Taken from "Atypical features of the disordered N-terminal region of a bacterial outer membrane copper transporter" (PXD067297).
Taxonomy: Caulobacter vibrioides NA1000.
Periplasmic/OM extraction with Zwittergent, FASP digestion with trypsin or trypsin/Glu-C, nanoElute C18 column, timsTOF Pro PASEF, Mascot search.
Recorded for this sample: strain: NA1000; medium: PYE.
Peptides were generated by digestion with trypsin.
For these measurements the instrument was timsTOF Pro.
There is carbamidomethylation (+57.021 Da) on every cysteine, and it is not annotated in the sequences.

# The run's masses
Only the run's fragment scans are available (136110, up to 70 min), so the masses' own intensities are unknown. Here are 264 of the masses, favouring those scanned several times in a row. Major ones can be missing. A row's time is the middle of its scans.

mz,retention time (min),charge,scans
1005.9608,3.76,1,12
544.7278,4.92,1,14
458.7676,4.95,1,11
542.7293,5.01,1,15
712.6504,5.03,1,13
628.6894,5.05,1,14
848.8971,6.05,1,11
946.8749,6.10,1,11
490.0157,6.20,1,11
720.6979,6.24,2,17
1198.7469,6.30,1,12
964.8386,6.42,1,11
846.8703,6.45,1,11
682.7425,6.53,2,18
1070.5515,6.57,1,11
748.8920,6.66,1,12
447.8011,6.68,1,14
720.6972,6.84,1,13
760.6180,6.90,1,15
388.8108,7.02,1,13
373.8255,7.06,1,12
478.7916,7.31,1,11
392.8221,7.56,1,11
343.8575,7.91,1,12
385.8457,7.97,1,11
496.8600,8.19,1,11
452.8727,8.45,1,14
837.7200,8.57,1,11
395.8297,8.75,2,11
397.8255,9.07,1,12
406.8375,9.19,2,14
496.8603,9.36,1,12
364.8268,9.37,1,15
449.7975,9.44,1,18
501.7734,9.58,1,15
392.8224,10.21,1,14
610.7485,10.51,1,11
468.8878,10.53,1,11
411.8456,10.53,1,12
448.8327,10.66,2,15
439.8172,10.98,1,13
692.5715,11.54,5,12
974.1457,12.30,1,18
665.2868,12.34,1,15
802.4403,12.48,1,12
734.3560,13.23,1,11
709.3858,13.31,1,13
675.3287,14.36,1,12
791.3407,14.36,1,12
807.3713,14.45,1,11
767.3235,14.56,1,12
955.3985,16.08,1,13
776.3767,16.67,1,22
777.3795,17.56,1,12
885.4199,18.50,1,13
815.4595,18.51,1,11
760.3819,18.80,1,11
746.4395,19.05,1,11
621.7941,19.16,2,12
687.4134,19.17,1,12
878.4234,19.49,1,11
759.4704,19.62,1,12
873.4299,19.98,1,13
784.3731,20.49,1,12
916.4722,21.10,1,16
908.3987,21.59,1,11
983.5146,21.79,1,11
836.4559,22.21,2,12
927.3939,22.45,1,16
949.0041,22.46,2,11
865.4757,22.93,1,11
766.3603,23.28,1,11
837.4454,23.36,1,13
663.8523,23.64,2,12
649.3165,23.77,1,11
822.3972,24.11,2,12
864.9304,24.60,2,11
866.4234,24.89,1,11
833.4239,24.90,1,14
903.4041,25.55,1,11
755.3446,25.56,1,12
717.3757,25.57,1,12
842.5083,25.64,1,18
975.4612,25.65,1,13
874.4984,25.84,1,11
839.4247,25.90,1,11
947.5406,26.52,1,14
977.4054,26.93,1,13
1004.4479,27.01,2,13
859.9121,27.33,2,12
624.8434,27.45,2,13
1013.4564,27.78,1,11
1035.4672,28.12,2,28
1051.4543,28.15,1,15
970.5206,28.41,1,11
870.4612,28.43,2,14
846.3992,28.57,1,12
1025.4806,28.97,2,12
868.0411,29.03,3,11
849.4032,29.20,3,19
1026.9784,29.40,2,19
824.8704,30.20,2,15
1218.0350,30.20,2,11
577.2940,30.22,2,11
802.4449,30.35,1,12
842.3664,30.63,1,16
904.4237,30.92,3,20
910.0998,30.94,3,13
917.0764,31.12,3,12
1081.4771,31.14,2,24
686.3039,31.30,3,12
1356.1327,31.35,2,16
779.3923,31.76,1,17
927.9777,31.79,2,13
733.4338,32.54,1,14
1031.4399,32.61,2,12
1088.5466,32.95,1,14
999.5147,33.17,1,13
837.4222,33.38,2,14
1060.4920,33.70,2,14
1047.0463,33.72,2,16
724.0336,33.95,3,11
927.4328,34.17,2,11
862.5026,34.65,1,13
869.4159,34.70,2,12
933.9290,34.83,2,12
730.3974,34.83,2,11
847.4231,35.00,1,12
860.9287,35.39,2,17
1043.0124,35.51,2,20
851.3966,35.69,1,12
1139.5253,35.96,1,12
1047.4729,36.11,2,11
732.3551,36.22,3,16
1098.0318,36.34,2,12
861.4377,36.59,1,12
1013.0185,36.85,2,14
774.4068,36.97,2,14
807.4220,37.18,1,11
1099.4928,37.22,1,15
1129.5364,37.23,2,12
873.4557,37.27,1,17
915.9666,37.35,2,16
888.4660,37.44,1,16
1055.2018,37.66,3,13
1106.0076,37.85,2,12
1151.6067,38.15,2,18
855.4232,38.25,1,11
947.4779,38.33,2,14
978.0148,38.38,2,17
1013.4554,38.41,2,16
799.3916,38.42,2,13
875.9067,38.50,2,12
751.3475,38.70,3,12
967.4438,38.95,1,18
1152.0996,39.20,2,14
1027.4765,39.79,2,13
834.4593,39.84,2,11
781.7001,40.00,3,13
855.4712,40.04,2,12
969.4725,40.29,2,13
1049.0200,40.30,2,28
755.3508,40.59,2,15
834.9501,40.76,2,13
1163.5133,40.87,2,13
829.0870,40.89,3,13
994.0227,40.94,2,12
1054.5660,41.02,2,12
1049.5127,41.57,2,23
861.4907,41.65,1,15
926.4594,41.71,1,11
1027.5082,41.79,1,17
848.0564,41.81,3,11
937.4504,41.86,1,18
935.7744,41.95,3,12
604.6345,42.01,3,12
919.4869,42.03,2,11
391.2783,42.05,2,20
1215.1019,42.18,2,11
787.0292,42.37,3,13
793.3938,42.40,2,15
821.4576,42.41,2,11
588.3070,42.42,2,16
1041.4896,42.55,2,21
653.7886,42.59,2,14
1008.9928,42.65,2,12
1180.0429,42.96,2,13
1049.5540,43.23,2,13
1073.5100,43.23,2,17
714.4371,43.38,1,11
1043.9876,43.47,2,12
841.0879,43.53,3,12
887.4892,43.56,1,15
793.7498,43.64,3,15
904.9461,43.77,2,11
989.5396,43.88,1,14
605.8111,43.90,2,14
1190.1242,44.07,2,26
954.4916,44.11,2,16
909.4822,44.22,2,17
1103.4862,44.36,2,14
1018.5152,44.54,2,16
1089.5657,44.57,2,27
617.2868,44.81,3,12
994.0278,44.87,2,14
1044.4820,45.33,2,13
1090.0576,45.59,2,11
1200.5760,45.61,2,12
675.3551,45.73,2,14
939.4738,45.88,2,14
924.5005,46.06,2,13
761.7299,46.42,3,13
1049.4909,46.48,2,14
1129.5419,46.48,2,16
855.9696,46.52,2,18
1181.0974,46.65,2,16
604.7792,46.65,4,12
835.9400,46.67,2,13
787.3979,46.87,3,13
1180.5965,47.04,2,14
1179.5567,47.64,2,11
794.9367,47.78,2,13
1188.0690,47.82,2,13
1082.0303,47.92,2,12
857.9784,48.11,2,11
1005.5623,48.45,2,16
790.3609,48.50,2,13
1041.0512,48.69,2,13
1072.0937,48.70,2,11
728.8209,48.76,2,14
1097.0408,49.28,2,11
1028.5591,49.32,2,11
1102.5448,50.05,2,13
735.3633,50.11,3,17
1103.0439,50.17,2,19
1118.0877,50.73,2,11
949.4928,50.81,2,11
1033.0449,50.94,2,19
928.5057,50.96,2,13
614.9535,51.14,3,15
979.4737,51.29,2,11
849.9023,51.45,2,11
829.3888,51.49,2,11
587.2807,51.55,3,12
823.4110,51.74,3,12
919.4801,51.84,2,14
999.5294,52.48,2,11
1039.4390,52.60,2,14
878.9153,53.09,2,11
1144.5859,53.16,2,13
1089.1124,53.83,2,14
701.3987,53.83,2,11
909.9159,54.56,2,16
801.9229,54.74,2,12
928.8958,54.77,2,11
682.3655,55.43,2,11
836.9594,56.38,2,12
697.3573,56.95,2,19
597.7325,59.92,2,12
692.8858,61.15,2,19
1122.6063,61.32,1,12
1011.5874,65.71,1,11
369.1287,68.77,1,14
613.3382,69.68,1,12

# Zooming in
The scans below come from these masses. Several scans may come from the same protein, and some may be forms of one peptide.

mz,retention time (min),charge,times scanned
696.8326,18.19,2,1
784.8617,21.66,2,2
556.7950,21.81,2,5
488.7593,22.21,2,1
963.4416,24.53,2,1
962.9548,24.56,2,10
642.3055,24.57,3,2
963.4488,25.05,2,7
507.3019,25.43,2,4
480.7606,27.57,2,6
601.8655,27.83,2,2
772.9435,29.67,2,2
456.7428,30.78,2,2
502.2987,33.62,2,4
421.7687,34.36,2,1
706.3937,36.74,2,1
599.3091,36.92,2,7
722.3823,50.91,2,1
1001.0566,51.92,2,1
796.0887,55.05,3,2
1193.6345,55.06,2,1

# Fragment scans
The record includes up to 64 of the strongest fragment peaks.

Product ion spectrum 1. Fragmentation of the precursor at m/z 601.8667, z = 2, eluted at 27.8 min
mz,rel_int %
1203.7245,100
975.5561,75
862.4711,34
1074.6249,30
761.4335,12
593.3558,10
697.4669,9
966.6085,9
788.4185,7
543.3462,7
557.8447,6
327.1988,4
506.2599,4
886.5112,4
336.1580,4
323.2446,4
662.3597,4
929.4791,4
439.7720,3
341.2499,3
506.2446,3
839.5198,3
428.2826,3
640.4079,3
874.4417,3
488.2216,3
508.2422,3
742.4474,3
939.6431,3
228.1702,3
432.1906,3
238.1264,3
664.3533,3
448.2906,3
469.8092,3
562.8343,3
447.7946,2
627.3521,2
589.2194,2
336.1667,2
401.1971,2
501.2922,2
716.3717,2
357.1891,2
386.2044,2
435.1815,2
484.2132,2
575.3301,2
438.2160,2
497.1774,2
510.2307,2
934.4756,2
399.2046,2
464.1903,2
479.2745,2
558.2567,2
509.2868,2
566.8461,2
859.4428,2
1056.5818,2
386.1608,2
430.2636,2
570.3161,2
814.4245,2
Proposed peptide: KVITVRPTAFA
Reliability: 0.99
Protein: Electron transfer flavoprotein subunit alpha (CCNA_00763, A0A0H3C7R1)
Assignments: 228.1702: b2, 323.2446: b3-H2O, 341.2499: b3, 439.7720: b8-NH3²⁺, 448.2906: b8²⁺, 479.2745: y9-H2O²⁺, 506.2599: y5, 593.3558: p-NH3²⁺, 662.3597: y6, 697.4669: b6, 761.4335: y7, 862.4711: y8, 966.6085: b9, 975.5561: y9, 1074.6249: y10

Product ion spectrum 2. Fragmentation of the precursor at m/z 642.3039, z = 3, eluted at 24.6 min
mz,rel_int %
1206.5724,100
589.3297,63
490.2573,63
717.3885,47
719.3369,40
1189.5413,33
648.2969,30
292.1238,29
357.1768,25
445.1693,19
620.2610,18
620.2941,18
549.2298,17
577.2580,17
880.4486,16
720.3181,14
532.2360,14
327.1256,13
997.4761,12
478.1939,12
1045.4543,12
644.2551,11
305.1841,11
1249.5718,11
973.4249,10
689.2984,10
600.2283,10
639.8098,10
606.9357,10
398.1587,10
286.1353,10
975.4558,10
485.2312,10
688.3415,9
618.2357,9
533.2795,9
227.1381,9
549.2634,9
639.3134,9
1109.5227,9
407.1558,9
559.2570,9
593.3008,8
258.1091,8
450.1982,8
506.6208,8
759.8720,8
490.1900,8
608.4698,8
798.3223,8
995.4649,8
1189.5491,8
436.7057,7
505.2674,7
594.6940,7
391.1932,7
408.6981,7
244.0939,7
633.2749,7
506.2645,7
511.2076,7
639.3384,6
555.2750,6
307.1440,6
Proposed peptide: AAVDAGYAPNDYQVGQTGK
Reliability: 0.99
Protein: Electron transfer flavoprotein subunit alpha (CCNA_00763, A0A0H3C7R1)
Assignments: 244.0939: int(DAG), 305.1841: y3, 357.1768: b4, 407.1558: int(DYQ), 485.2312: b6, 490.1900: int(PNDY), 490.2573: y5, 589.3297: y6, 639.3134: y12²⁺, 639.8098: y12²⁺+i, 648.2969: b7, 717.3885: y7, 719.3369: b8, 880.4486: y8, 995.4649: y9, 1045.4543: b11, 1109.5227: y10, 1189.5491: y11-NH3, 1206.5724: y11

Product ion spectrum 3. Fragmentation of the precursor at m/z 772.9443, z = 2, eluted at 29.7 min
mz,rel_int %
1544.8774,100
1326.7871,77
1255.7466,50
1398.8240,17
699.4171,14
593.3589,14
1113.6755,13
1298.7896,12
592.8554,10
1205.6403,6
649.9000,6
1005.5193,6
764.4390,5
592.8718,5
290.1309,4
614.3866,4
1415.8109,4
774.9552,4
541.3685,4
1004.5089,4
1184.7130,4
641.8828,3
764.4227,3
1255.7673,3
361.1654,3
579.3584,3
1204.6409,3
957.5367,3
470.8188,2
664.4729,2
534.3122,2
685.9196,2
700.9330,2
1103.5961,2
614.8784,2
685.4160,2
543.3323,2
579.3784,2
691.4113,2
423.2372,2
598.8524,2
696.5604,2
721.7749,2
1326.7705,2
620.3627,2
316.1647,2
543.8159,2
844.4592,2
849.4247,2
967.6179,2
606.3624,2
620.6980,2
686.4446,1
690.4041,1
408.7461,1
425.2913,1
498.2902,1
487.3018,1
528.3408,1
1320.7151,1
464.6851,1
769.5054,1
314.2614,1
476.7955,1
Compared with scan 1, the neutral mass is about 342.16 Da heavier. Moved by the same mass: that scan's y6 to 1004.5089 (y10 here), y7 to 1103.5961 (y11 here), y8 to 1204.6409 (y12 here).
Proposed peptide: KVITVRPTAFAAAAE
Reliability: 0.99
Protein: Electron transfer flavoprotein subunit alpha (CCNA_00763, A0A0H3C7R1)
Assignments: 290.1309: y3, 361.1654: y4, 541.3685: b5, 592.8554: b11²⁺, 593.3589: b11²⁺+i, 690.4041: b14-H2O²⁺, 699.4171: b14²⁺, 764.4227: p-NH3²⁺, 1004.5089: y10, 1103.5961: y11, 1113.6755: b10, 1184.7130: b11, 1204.6409: y12, 1255.7466: b12, 1298.7896: a13, 1326.7871: b13, 1544.8774: p

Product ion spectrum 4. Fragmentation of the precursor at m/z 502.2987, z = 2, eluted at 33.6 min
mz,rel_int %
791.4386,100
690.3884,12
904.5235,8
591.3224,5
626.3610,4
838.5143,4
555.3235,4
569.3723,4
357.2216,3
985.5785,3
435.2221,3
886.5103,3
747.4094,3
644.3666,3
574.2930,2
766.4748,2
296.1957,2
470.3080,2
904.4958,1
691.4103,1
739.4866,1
Proposed peptide: VITVRPTAF
Reliability: 0.99
Protein: Electron transfer flavoprotein subunit alpha (CCNA_00763, A0A0H3C7R1)
Assignments: 296.1957: b3-H2O, 357.2216: int(TVR), 435.2221: y4, 470.3080: int(ITVR), 569.3723: b5, 574.2930: y5-NH3, 591.3224: y5, 690.3884: y6, 791.4386: y7, 838.5143: b8, 886.5103: y8-H2O, 904.5235: y8

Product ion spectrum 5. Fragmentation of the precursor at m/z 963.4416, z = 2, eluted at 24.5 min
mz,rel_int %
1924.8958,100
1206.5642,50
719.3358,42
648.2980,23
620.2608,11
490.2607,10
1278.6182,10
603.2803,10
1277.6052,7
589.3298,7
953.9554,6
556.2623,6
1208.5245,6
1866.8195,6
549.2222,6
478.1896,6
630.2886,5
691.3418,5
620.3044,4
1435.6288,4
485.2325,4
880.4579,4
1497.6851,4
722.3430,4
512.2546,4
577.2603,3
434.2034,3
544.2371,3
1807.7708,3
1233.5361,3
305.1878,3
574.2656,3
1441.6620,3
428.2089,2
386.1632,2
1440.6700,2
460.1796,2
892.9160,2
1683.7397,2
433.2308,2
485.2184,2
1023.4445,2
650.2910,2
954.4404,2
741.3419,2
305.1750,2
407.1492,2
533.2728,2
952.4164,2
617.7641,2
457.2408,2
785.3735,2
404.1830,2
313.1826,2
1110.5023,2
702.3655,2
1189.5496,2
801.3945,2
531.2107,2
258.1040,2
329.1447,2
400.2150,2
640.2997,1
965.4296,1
Proposed peptide: AAVDAGYAPNDYQVGQTGK via the M+1 peak
Reliability: 0.90
Protein: Electron transfer flavoprotein subunit alpha (CCNA_00763, A0A0H3C7R1)
Assignments: 305.1878: y3, 400.2150: a5, 428.2089: b5, 457.2408: a6, 485.2325: b6, 490.2607: y5, 589.3298: y6, 620.3044: a7, 630.2886: b7-H2O, 648.2980: b7, 691.3418: a8, 719.3358: b8, 880.4579: y8, 953.9554: p-H2O²⁺, 954.4404: p-NH3²⁺, 1189.5496: y11-NH3, 1206.5642: y11, 1208.5245: b12, 1277.6052: y12, 1278.6182: y12+i, 1435.6288: b14, 1440.6700: y13, 1441.6620: y13+i, 1497.6851: y14, 1683.7397: y16, 1924.8958: p

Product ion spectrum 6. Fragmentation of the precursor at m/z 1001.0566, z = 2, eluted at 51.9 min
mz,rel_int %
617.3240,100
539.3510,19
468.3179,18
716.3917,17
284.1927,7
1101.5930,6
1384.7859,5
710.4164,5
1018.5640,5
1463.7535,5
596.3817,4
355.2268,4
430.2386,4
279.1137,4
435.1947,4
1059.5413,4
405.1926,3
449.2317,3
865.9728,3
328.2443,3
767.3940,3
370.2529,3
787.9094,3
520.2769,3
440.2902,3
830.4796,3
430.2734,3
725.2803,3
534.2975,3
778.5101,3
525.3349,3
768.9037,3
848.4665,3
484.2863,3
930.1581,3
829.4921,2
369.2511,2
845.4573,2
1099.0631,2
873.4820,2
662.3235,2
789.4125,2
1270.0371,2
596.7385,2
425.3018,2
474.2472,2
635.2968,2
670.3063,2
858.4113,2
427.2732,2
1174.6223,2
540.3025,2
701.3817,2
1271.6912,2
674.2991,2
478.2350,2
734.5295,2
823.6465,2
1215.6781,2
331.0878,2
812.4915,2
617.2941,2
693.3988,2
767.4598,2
Proposed peptide: AVLALAGNYDAILVPATSGGK
Reliability: 0.99
Protein: Electron transfer flavoprotein subunit alpha (CCNA_00763, A0A0H3C7R1)
Assignments: 284.1927: b3, 369.2511: int(LALA), 449.2317: y5, 468.3179: b5, 520.2769: y6, 539.3510: b6, 596.3817: b7, 617.3240: y7, 693.3988: b8-NH3, 710.4164: b8, 716.3917: y8, 767.3940: y16²⁺, 829.4921: y9, 873.4820: b9, 1059.5413: b11, 1384.7859: b14

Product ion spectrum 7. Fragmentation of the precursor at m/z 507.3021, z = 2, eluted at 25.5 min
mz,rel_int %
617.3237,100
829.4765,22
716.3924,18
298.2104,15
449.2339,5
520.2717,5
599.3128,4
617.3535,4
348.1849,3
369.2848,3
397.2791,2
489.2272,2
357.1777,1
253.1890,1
Against scan 6, the neutral mass is about 987.51 Da lighter. Recurring here: scan 6's y5, y6, y7, y8 and y9. Shifted by that mass: scan 6's b14 to 397.2791 (b4 here).
Proposed peptide: AILVPATSGGK
Reliability: 0.99
Protein: Electron transfer flavoprotein subunit alpha (CCNA_00763, A0A0H3C7R1)
Assignments: 298.2104: b3, 348.1849: y4, 357.1777: int(PATS), 369.2848: a4, 397.2791: b4, 449.2339: y5, 520.2717: y6, 599.3128: y7-H2O, 617.3237: y7, 716.3924: y8, 829.4765: y9

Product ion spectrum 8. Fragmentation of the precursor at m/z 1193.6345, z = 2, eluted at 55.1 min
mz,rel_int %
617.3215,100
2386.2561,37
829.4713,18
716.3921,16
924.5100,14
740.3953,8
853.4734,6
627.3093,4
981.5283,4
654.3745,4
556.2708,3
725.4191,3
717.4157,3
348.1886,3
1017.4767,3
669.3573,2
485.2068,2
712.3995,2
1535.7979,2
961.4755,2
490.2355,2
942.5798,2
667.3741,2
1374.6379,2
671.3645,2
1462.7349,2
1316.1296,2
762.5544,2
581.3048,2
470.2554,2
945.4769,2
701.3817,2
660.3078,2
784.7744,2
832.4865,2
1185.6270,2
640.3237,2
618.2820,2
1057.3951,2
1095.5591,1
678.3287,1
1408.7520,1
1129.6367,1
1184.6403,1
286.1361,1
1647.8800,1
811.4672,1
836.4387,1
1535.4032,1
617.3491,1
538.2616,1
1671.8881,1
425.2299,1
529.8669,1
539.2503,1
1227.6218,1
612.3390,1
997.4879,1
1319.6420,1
Against scan 6, the neutral mass is about 385.16 Da heavier. Shared peaks include that scan's y7 and y8. Shifted by that mass: that scan's b3 to 669.3573 (b7 here), b5 to 853.4734 (b9 here), b6 to 924.5100 (b10 here), b7 to 981.5283 (b11 here), b8 to 1095.5591 (b12 here).
Proposed peptide: AQADAVLALAGNYDAILVPATSGGK
Reliability: 0.99
Protein: Electron transfer flavoprotein subunit alpha (CCNA_00763, A0A0H3C7R1)
Assignments: 286.1361: int(DAV), 348.1886: y4, 538.2616: b6-H2O, 539.2503: b6-NH3, 556.2708: b6, 617.3215: y7, 669.3573: b7, 712.3995: a8, 716.3921: y8, 740.3953: b8, 811.4672: y9-H2O, 829.4713: y9, 836.4387: b9-NH3, 853.4734: b9, 924.5100: b10, 981.5283: b11, 1095.5591: b12, 1184.6403: p-H2O²⁺, 1462.7349: y15, 2386.2561: p

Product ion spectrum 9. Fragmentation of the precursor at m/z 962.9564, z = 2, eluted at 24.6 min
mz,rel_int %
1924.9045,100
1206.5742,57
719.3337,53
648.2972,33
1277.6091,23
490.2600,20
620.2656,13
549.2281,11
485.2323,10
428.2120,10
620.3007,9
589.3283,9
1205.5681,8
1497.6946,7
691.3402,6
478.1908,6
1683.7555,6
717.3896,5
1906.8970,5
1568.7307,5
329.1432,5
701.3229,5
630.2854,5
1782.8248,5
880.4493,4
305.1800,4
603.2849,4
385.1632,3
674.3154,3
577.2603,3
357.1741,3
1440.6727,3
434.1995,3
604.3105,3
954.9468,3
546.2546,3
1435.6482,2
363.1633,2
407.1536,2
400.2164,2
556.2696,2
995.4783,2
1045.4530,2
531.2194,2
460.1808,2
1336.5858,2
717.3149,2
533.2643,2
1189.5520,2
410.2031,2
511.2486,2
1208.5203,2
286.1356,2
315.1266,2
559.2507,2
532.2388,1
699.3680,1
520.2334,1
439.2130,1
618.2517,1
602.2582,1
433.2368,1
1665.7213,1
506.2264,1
Same neutral mass as scan 2, in a different charge state and at about the same time. Recurring here: scan 2's b11, y3, y5, y6, y7, y8, y9 and y11.
Proposed peptide: AAVDAGYAPNDYQVGQTGK
Reliability: 0.99
Protein: Electron transfer flavoprotein subunit alpha (CCNA_00763, A0A0H3C7R1)
Assignments: 305.1800: y3, 357.1741: b4, 363.1633: int(AGYA), 400.2164: a5, 407.1536: int(DYQ), 410.2031: b5-H2O, 428.2120: b5, 433.2368: y4, 485.2323: b6, 490.2600: y5, 506.2264: int(DYQV), 546.2546: y10-H2O²⁺, 589.3283: y6, 618.2517: int(PNDYQ), 620.3007: a7, 630.2854: b7-H2O, 648.2972: b7, 691.3402: a8, 701.3229: b8-H2O, 717.3149: int(PNDYQV), 717.3896: y7, 719.3337: b8, 880.4493: y8, 995.4783: y9, 1045.4530: b11, 1189.5520: y11-NH3, 1206.5742: y11, 1208.5203: b12, 1277.6091: y12, 1336.5858: b13, 1435.6482: b14, 1440.6727: y13, 1497.6946: y14, 1568.7307: y15, 1683.7555: y16, 1782.8248: y17, 1924.9045: p

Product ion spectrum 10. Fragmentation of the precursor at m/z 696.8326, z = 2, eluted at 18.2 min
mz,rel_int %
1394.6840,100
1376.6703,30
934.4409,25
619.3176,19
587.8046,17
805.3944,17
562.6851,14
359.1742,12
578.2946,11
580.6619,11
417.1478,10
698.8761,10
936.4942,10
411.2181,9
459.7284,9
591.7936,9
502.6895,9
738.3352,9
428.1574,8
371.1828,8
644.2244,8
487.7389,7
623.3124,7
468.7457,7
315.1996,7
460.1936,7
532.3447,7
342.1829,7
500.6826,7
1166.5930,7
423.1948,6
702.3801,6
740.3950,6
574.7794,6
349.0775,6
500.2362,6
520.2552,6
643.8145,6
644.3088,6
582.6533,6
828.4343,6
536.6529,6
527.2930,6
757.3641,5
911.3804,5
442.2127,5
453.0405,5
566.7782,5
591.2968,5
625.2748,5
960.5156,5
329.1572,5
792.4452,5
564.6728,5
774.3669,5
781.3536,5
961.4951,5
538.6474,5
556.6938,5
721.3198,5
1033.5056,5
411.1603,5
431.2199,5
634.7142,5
Proposed peptide: GGSASVESVSGADAAK
Reliability: 0.80
Protein: Electron transfer flavoprotein subunit alpha (CCNA_00763, A0A0H3C7R1), if the peptide is right
Assignments: 774.3669: b9, 805.3944: y9, 934.4409: y10, 1033.5056: y11

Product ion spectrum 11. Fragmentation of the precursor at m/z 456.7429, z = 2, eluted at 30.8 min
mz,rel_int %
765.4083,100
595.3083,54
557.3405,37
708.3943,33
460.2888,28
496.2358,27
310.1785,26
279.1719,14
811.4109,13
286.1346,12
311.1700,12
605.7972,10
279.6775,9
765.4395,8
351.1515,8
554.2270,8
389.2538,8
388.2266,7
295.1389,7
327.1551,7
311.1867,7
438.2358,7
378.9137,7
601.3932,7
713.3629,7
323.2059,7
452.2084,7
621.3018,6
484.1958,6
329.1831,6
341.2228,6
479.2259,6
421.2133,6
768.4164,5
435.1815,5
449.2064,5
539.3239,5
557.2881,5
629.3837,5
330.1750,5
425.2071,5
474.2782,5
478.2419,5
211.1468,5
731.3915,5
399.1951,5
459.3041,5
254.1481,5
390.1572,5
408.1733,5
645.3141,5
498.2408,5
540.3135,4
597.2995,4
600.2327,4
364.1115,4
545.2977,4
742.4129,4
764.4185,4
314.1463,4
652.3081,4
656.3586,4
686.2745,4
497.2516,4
Proposed peptide: FGLVADYK
Reliability: 0.99
Protein: Electron transfer flavoprotein subunit alpha (CCNA_00763, A0A0H3C7R1)
Assignments: 310.1785: y2, 408.1733: y3-NH3, 425.2071: y3, 449.2064: int(VADY), 496.2358: y4, 595.3083: y5, 708.3943: y6, 765.4083: y7

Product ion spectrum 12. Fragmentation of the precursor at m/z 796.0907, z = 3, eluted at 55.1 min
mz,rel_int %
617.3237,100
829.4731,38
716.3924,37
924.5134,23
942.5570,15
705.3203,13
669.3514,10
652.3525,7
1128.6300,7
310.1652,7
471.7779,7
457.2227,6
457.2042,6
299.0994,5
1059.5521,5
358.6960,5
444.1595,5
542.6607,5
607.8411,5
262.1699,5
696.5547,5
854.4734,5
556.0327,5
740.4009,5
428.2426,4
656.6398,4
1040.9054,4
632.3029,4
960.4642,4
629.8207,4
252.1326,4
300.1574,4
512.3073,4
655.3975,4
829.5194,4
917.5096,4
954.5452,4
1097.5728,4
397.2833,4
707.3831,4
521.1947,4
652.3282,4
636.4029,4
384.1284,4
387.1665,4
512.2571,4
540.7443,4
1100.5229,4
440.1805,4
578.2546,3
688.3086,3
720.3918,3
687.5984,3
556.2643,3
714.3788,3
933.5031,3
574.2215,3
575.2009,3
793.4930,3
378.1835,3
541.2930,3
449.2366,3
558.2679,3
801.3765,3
The same neutral mass as scan 8, at another charge and at about the same time. The peaks in common include scan 8's b6, b7, b8, b10, y7, y8 and y9.
Proposed peptide: AQADAVLALAGNYDAILVPATSGGK
Reliability: 0.90
Protein: Electron transfer flavoprotein subunit alpha (CCNA_00763, A0A0H3C7R1)
Assignments: 300.1574: y7-H2O²⁺, 358.6960: y8²⁺, 440.1805: b5-NH3, 449.2366: y5, 457.2042: b5, 471.7779: y10²⁺, 556.2643: b6, 617.3237: y7, 652.3282: b7-NH3, 669.3514: b7, 716.3924: y8, 740.4009: b8, 829.4731: y9, 924.5134: b10, 942.5570: y10, 1128.6300: y12

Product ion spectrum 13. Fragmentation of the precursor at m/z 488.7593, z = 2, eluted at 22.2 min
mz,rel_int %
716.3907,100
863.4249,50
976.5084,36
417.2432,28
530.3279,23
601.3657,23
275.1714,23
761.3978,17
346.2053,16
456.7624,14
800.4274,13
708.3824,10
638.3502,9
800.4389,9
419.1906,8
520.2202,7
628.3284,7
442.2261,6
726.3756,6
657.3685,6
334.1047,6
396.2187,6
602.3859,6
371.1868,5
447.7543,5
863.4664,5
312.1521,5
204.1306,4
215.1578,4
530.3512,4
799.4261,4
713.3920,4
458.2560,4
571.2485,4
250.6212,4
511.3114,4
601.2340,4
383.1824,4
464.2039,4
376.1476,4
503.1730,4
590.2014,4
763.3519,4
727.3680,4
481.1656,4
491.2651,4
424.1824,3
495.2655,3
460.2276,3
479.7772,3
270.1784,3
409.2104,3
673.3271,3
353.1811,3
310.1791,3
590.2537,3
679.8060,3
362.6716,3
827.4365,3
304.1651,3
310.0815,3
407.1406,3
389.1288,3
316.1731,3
Proposed peptide: LM[+15.9949]DALAAAGK
Reliability: 0.99
Protein: Electron transfer flavoprotein subunit alpha (CCNA_00763, A0A0H3C7R1)
Assignments: 204.1306: y2, 275.1714: y3, 312.1521: b3-CH4SO, 334.1047: int(M[+15.9949]DA), 346.2053: y4, 376.1476: b3, 417.2432: y5, 456.7624: p-CH4SO²⁺, 530.3279: y6, 601.3657: y7, 638.3502: b7-CH4SO, 716.3907: y8, 799.4261: y9-CH4SO, 863.4249: y9, 976.5084: p

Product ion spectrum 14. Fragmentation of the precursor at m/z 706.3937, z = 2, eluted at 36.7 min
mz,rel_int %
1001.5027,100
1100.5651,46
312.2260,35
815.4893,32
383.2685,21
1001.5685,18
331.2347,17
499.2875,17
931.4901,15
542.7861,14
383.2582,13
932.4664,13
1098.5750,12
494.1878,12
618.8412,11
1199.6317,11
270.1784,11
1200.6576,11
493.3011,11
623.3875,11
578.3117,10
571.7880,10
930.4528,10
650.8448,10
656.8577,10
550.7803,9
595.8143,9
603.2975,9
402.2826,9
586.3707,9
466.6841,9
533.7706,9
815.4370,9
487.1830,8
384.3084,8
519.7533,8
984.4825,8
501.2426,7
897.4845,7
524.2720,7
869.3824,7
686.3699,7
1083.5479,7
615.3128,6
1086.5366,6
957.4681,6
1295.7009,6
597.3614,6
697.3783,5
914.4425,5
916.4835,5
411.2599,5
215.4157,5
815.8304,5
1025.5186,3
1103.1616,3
Proposed peptide: VLVVADNDNALLR
Reliability: 0.99
Protein: Electron transfer flavoprotein subunit alpha (CCNA_00763, A0A0H3C7R1)
Assignments: 270.1784: int(VVA), 312.2260: b3, 550.7803: y10²⁺, 586.3707: y5, 597.3614: b6, 656.8577: y12²⁺, 815.4370: y7, 930.4528: y8, 984.4825: y9-NH3, 1001.5027: y9, 1083.5479: y10-NH3, 1100.5651: y10, 1199.6317: y11, 1295.7009: y12-NH3

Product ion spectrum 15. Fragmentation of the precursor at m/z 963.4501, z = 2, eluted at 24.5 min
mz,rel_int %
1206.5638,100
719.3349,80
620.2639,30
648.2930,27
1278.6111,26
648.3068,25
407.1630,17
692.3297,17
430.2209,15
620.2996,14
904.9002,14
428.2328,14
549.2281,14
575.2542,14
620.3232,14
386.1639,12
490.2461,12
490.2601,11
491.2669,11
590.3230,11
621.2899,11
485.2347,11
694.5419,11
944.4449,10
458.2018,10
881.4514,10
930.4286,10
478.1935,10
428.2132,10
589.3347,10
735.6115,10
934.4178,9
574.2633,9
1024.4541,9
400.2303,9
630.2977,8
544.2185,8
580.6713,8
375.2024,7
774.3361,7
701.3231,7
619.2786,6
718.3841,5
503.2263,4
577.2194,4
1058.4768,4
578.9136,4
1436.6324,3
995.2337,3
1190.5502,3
Proposed peptide: AAVDAGYAPNDYQVGQTGK via the M+1 peak
Reliability: 0.50
Alternatives: AAVDAGYAPNDYQ[+0.9840]VGQTGK - 0.35
The extra dalton could be deamidation or an isotope peak.
Protein: Electron transfer flavoprotein subunit alpha (CCNA_00763, A0A0H3C7R1)
Assignments, taking the likeliest candidate: 428.2132: b5, 485.2347: b6, 490.2601: y5, 589.3347: y6, 620.2996: a7, 648.2930: b7, 701.3231: b8-H2O, 719.3349: b8, 930.4286: b10, 1206.5638: y11

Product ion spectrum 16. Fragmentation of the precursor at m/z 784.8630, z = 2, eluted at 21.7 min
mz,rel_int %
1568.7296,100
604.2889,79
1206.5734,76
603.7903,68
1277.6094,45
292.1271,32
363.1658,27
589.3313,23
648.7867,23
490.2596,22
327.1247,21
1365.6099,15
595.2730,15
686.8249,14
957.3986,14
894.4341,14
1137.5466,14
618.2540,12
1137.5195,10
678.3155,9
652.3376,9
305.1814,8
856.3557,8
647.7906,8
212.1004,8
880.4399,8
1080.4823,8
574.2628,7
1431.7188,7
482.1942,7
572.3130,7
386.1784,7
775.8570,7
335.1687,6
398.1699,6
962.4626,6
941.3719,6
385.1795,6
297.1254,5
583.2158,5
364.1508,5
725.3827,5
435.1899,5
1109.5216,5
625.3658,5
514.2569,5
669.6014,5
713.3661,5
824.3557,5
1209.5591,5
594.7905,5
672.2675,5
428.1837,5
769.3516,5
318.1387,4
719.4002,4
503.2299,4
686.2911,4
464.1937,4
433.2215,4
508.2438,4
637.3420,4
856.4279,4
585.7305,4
Compared with scan 2, this peptide measures about 356.18 Da lighter. Shared peaks include scan 2's y3, y5, y6, y10 and y11. Moved by the same mass: that scan's b7 to 292.1271 (b3 here), b8 to 363.1658 (b4 here).
Proposed peptide: AGYAPNDYQVGQTGK
Reliability: 0.99
Protein: Electron transfer flavoprotein subunit alpha (CCNA_00763, A0A0H3C7R1)
Assignments: 212.1004: int(PN), 292.1271: b3, 305.1814: y3, 335.1687: a4, 363.1658: b4, 490.2596: y5, 574.2628: b6, 589.3313: y6, 594.7905: y11-H2O²⁺, 595.2730: y11-NH3²⁺, 603.7903: y11²⁺, 604.2889: y11²⁺+i, 618.2540: int(PNDYQ), 672.2675: b7-NH3, 775.8570: p-H2O²⁺, 1109.5216: y10, 1206.5734: y11, 1277.6094: y12, 1365.6099: b13, 1568.7296: p

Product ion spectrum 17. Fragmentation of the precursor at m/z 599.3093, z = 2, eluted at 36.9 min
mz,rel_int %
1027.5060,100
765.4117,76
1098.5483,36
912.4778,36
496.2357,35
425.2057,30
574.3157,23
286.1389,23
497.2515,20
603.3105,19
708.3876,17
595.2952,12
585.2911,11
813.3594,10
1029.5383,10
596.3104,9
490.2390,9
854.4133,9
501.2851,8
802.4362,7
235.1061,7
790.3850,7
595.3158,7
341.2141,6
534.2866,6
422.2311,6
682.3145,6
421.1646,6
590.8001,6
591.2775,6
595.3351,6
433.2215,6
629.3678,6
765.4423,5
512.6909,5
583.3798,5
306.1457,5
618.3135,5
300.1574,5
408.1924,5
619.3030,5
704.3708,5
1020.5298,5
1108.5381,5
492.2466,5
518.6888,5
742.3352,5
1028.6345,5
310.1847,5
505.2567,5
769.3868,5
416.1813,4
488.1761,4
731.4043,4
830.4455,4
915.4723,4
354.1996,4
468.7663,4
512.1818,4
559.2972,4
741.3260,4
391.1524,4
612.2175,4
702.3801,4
Compared with scan 11, this peptide measures about 285.13 Da heavier. Recurring here: that scan's y3, y4, y5, y6 and y7.
Proposed peptide: VADFGLVADYK
Reliability: 0.99
Protein: Electron transfer flavoprotein subunit alpha (CCNA_00763, A0A0H3C7R1)
Assignments: 286.1389: b3, 425.2057: y3, 490.2390: b5, 496.2357: y4, 505.2567: y9-H2O²⁺, 590.8001: p-NH3²⁺, 595.3158: y5, 603.3105: b6, 702.3801: b7, 708.3876: y6, 765.4117: y7, 912.4778: y8, 1027.5060: y9, 1098.5483: y10

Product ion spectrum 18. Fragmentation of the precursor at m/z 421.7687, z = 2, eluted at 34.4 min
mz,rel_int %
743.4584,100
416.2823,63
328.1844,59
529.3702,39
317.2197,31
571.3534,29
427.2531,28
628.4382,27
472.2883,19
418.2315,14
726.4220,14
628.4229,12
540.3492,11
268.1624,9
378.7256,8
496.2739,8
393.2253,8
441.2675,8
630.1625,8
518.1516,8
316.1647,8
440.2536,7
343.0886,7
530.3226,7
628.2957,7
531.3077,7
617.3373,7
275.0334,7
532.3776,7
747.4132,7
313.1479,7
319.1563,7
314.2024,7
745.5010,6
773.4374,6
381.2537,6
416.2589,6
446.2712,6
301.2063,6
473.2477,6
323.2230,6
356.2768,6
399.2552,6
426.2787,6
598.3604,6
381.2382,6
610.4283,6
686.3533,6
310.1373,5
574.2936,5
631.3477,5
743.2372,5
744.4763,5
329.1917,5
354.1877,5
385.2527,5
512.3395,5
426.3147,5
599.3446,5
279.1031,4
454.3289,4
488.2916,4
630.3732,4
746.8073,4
Proposed peptide: VDVLVLGK
Reliability: 0.99
Protein: Electron transfer flavoprotein subunit alpha (CCNA_00763, A0A0H3C7R1)
Assignments: 317.2197: y3, 328.1844: int(DVL), 399.2552: y4-NH3, 416.2823: y4, 427.2531: b4, 512.3395: y5-NH3, 529.3702: y5, 628.4382: y6, 743.4584: y7

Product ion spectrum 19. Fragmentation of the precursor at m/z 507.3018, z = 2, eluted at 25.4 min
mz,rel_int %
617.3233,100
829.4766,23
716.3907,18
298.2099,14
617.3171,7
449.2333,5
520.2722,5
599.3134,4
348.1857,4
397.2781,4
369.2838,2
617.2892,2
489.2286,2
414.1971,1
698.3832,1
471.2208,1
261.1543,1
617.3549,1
Same precursor as scan 7 and at about the same time. Recurring here: scan 7's b3, b4, y4, y5, y6, y7, y8 and y9.
Proposed peptide: AILVPATSGGK
Reliability: 0.99
Protein: Electron transfer flavoprotein subunit alpha (CCNA_00763, A0A0H3C7R1)
Assignments: 261.1543: y3, 298.2099: b3, 348.1857: y4, 369.2838: a4, 397.2781: b4, 414.1971: int(PATSG), 449.2333: y5, 471.2208: int(PATSGG), 520.2722: y6, 599.3134: y7-H2O, 617.3233: y7, 698.3832: y8-H2O, 716.3907: y8, 829.4766: y9

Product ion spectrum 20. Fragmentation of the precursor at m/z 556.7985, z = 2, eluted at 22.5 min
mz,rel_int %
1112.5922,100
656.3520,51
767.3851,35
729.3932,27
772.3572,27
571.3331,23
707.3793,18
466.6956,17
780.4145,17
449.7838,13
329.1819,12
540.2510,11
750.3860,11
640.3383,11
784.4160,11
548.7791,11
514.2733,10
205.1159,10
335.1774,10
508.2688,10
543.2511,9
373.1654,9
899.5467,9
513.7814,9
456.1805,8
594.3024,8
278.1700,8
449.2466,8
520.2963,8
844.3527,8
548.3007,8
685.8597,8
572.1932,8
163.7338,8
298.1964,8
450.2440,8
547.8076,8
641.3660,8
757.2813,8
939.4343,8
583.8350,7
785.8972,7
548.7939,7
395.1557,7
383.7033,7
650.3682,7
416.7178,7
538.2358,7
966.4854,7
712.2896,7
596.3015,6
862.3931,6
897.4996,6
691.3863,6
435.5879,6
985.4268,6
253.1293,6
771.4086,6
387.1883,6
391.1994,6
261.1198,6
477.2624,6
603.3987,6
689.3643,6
Proposed peptide: SGAIQHLAGMK
Reliability: 0.99
Protein: Electron transfer flavoprotein subunit alpha (CCNA_00763, A0A0H3C7R1)
Assignments: 329.1819: b4, 335.1774: y3, 449.2466: y8²⁺, 450.2440: int(AIQH), 594.3024: b6, 656.3520: y6, 689.3643: b7-H2O, 707.3793: b7, 767.3851: y7-NH3, 784.4160: y7, 897.4996: y8, 966.4854: b10, 1112.5922: p

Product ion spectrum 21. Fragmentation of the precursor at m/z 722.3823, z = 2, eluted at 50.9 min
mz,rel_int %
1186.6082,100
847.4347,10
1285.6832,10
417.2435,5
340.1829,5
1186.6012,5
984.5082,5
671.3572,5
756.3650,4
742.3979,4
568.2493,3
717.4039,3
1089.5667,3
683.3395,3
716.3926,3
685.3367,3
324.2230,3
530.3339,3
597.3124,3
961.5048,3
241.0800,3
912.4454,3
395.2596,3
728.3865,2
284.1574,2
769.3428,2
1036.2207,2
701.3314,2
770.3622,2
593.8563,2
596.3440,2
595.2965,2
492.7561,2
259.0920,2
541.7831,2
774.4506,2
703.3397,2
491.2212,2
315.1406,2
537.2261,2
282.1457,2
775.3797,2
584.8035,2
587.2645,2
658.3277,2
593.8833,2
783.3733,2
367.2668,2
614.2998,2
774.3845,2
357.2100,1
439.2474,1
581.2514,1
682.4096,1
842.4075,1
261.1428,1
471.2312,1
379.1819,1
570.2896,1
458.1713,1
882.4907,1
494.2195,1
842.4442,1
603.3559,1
Against scan 13, this peptide measures about 467.25 Da heavier. Recurring here: scan 13's y5, y6 and y8.
Proposed peptide: SAVPELMDALAAAGK
Reliability: 0.99
Protein: Electron transfer flavoprotein subunit alpha (CCNA_00763, A0A0H3C7R1)
Assignments: 417.2435: y5, 530.3339: y6, 584.8035: y12-H2O²⁺, 597.3124: b6, 716.3926: y8, 847.4347: y9, 1089.5667: y11, 1186.6082: y12, 1285.6832: y13

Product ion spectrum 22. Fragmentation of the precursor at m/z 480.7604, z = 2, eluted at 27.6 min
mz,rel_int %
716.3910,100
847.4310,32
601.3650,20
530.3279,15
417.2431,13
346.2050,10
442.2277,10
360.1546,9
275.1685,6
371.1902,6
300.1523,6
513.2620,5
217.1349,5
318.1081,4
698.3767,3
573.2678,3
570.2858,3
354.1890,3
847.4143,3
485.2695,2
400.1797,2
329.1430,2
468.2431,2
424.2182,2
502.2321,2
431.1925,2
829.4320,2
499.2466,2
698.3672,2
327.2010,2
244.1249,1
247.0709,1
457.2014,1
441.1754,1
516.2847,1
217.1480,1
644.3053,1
Against scan 13, the neutral mass is about 16.00 Da lighter. Shared peaks include scan 13's y3, y4, y5, y6, y7 and y8. Shifted by that mass: that scan's b3 to 360.1546, y9 to 847.4310.
Proposed peptide: LMDALAAAGK
Reliability: 0.99
Protein: Electron transfer flavoprotein subunit alpha (CCNA_00763, A0A0H3C7R1)
Assignments: 217.1349: a2, 247.0709: int(MD), 275.1685: y3, 300.1523: int(DAL), 318.1081: int(MDA), 327.2010: int(ALAA), 346.2050: y4, 360.1546: b3, 371.1902: int(DALA), 417.2431: y5, 424.2182: y9²⁺, 431.1925: b4, 530.3279: y6, 601.3650: y7, 698.3767: y8-H2O, 716.3910: y8, 829.4320: y9-H2O, 847.4310: y9

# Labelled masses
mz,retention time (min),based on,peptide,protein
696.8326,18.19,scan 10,GGSASVESVSGADAAK (uncertain),"Electron transfer flavoprotein subunit alpha (A0A0H3C7R1), if the peptide is right"
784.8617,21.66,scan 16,AGYAPNDYQVGQTGK,Electron transfer flavoprotein subunit alpha (A0A0H3C7R1)
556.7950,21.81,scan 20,SGAIQHLAGMK,Electron transfer flavoprotein subunit alpha (A0A0H3C7R1)
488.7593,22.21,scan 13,LM[+15.9949]DALAAAGK,Electron transfer flavoprotein subunit alpha (A0A0H3C7R1)
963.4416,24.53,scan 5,AAVDAGYAPNDYQVGQTGK via the M+1 peak,Electron transfer flavoprotein subunit alpha (A0A0H3C7R1)
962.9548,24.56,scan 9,AAVDAGYAPNDYQVGQTGK,Electron transfer flavoprotein subunit alpha (A0A0H3C7R1)
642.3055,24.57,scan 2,AAVDAGYAPNDYQVGQTGK,Electron transfer flavoprotein subunit alpha (A0A0H3C7R1)
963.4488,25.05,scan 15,AAVDAGYAPNDYQVGQTGK via the M+1 peak (uncertain),Electron transfer flavoprotein subunit alpha (A0A0H3C7R1)
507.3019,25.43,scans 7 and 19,AILVPATSGGK,Electron transfer flavoprotein subunit alpha (A0A0H3C7R1)
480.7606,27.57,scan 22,LMDALAAAGK,Electron transfer flavoprotein subunit alpha (A0A0H3C7R1)
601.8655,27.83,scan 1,KVITVRPTAFA,Electron transfer flavoprotein subunit alpha (A0A0H3C7R1)
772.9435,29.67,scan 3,KVITVRPTAFAAAAE,Electron transfer flavoprotein subunit alpha (A0A0H3C7R1)
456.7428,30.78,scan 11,FGLVADYK,Electron transfer flavoprotein subunit alpha (A0A0H3C7R1)
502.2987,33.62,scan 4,VITVRPTAF,Electron transfer flavoprotein subunit alpha (A0A0H3C7R1)
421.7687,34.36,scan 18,VDVLVLGK,Electron transfer flavoprotein subunit alpha (A0A0H3C7R1)
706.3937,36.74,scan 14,VLVVADNDNALLR,Electron transfer flavoprotein subunit alpha (A0A0H3C7R1)
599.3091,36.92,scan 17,VADFGLVADYK,Electron transfer flavoprotein subunit alpha (A0A0H3C7R1)
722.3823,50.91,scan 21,SAVPELMDALAAAGK,Electron transfer flavoprotein subunit alpha (A0A0H3C7R1)
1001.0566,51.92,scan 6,AVLALAGNYDAILVPATSGGK,Electron transfer flavoprotein subunit alpha (A0A0H3C7R1)
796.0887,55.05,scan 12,AQADAVLALAGNYDAILVPATSGGK,Electron transfer flavoprotein subunit alpha (A0A0H3C7R1)
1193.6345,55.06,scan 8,AQADAVLALAGNYDAILVPATSGGK,Electron transfer flavoprotein subunit alpha (A0A0H3C7R1)

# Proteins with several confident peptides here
- Scans 1, 2, 3, 4, 5, 6, 7, 8, 9, 11, 12, 13, 14, 15, 16, 17, 18, 19, 20, 21 and 22: 15 peptides of Electron transfer flavoprotein subunit alpha (CCNA_00763, A0A0H3C7R1). These scans cover residues 3-15, 32-39, 72-96, 143-157, 228-246, 259-269 and 288-313 of its 313 residues. Scan 10 may belong here too.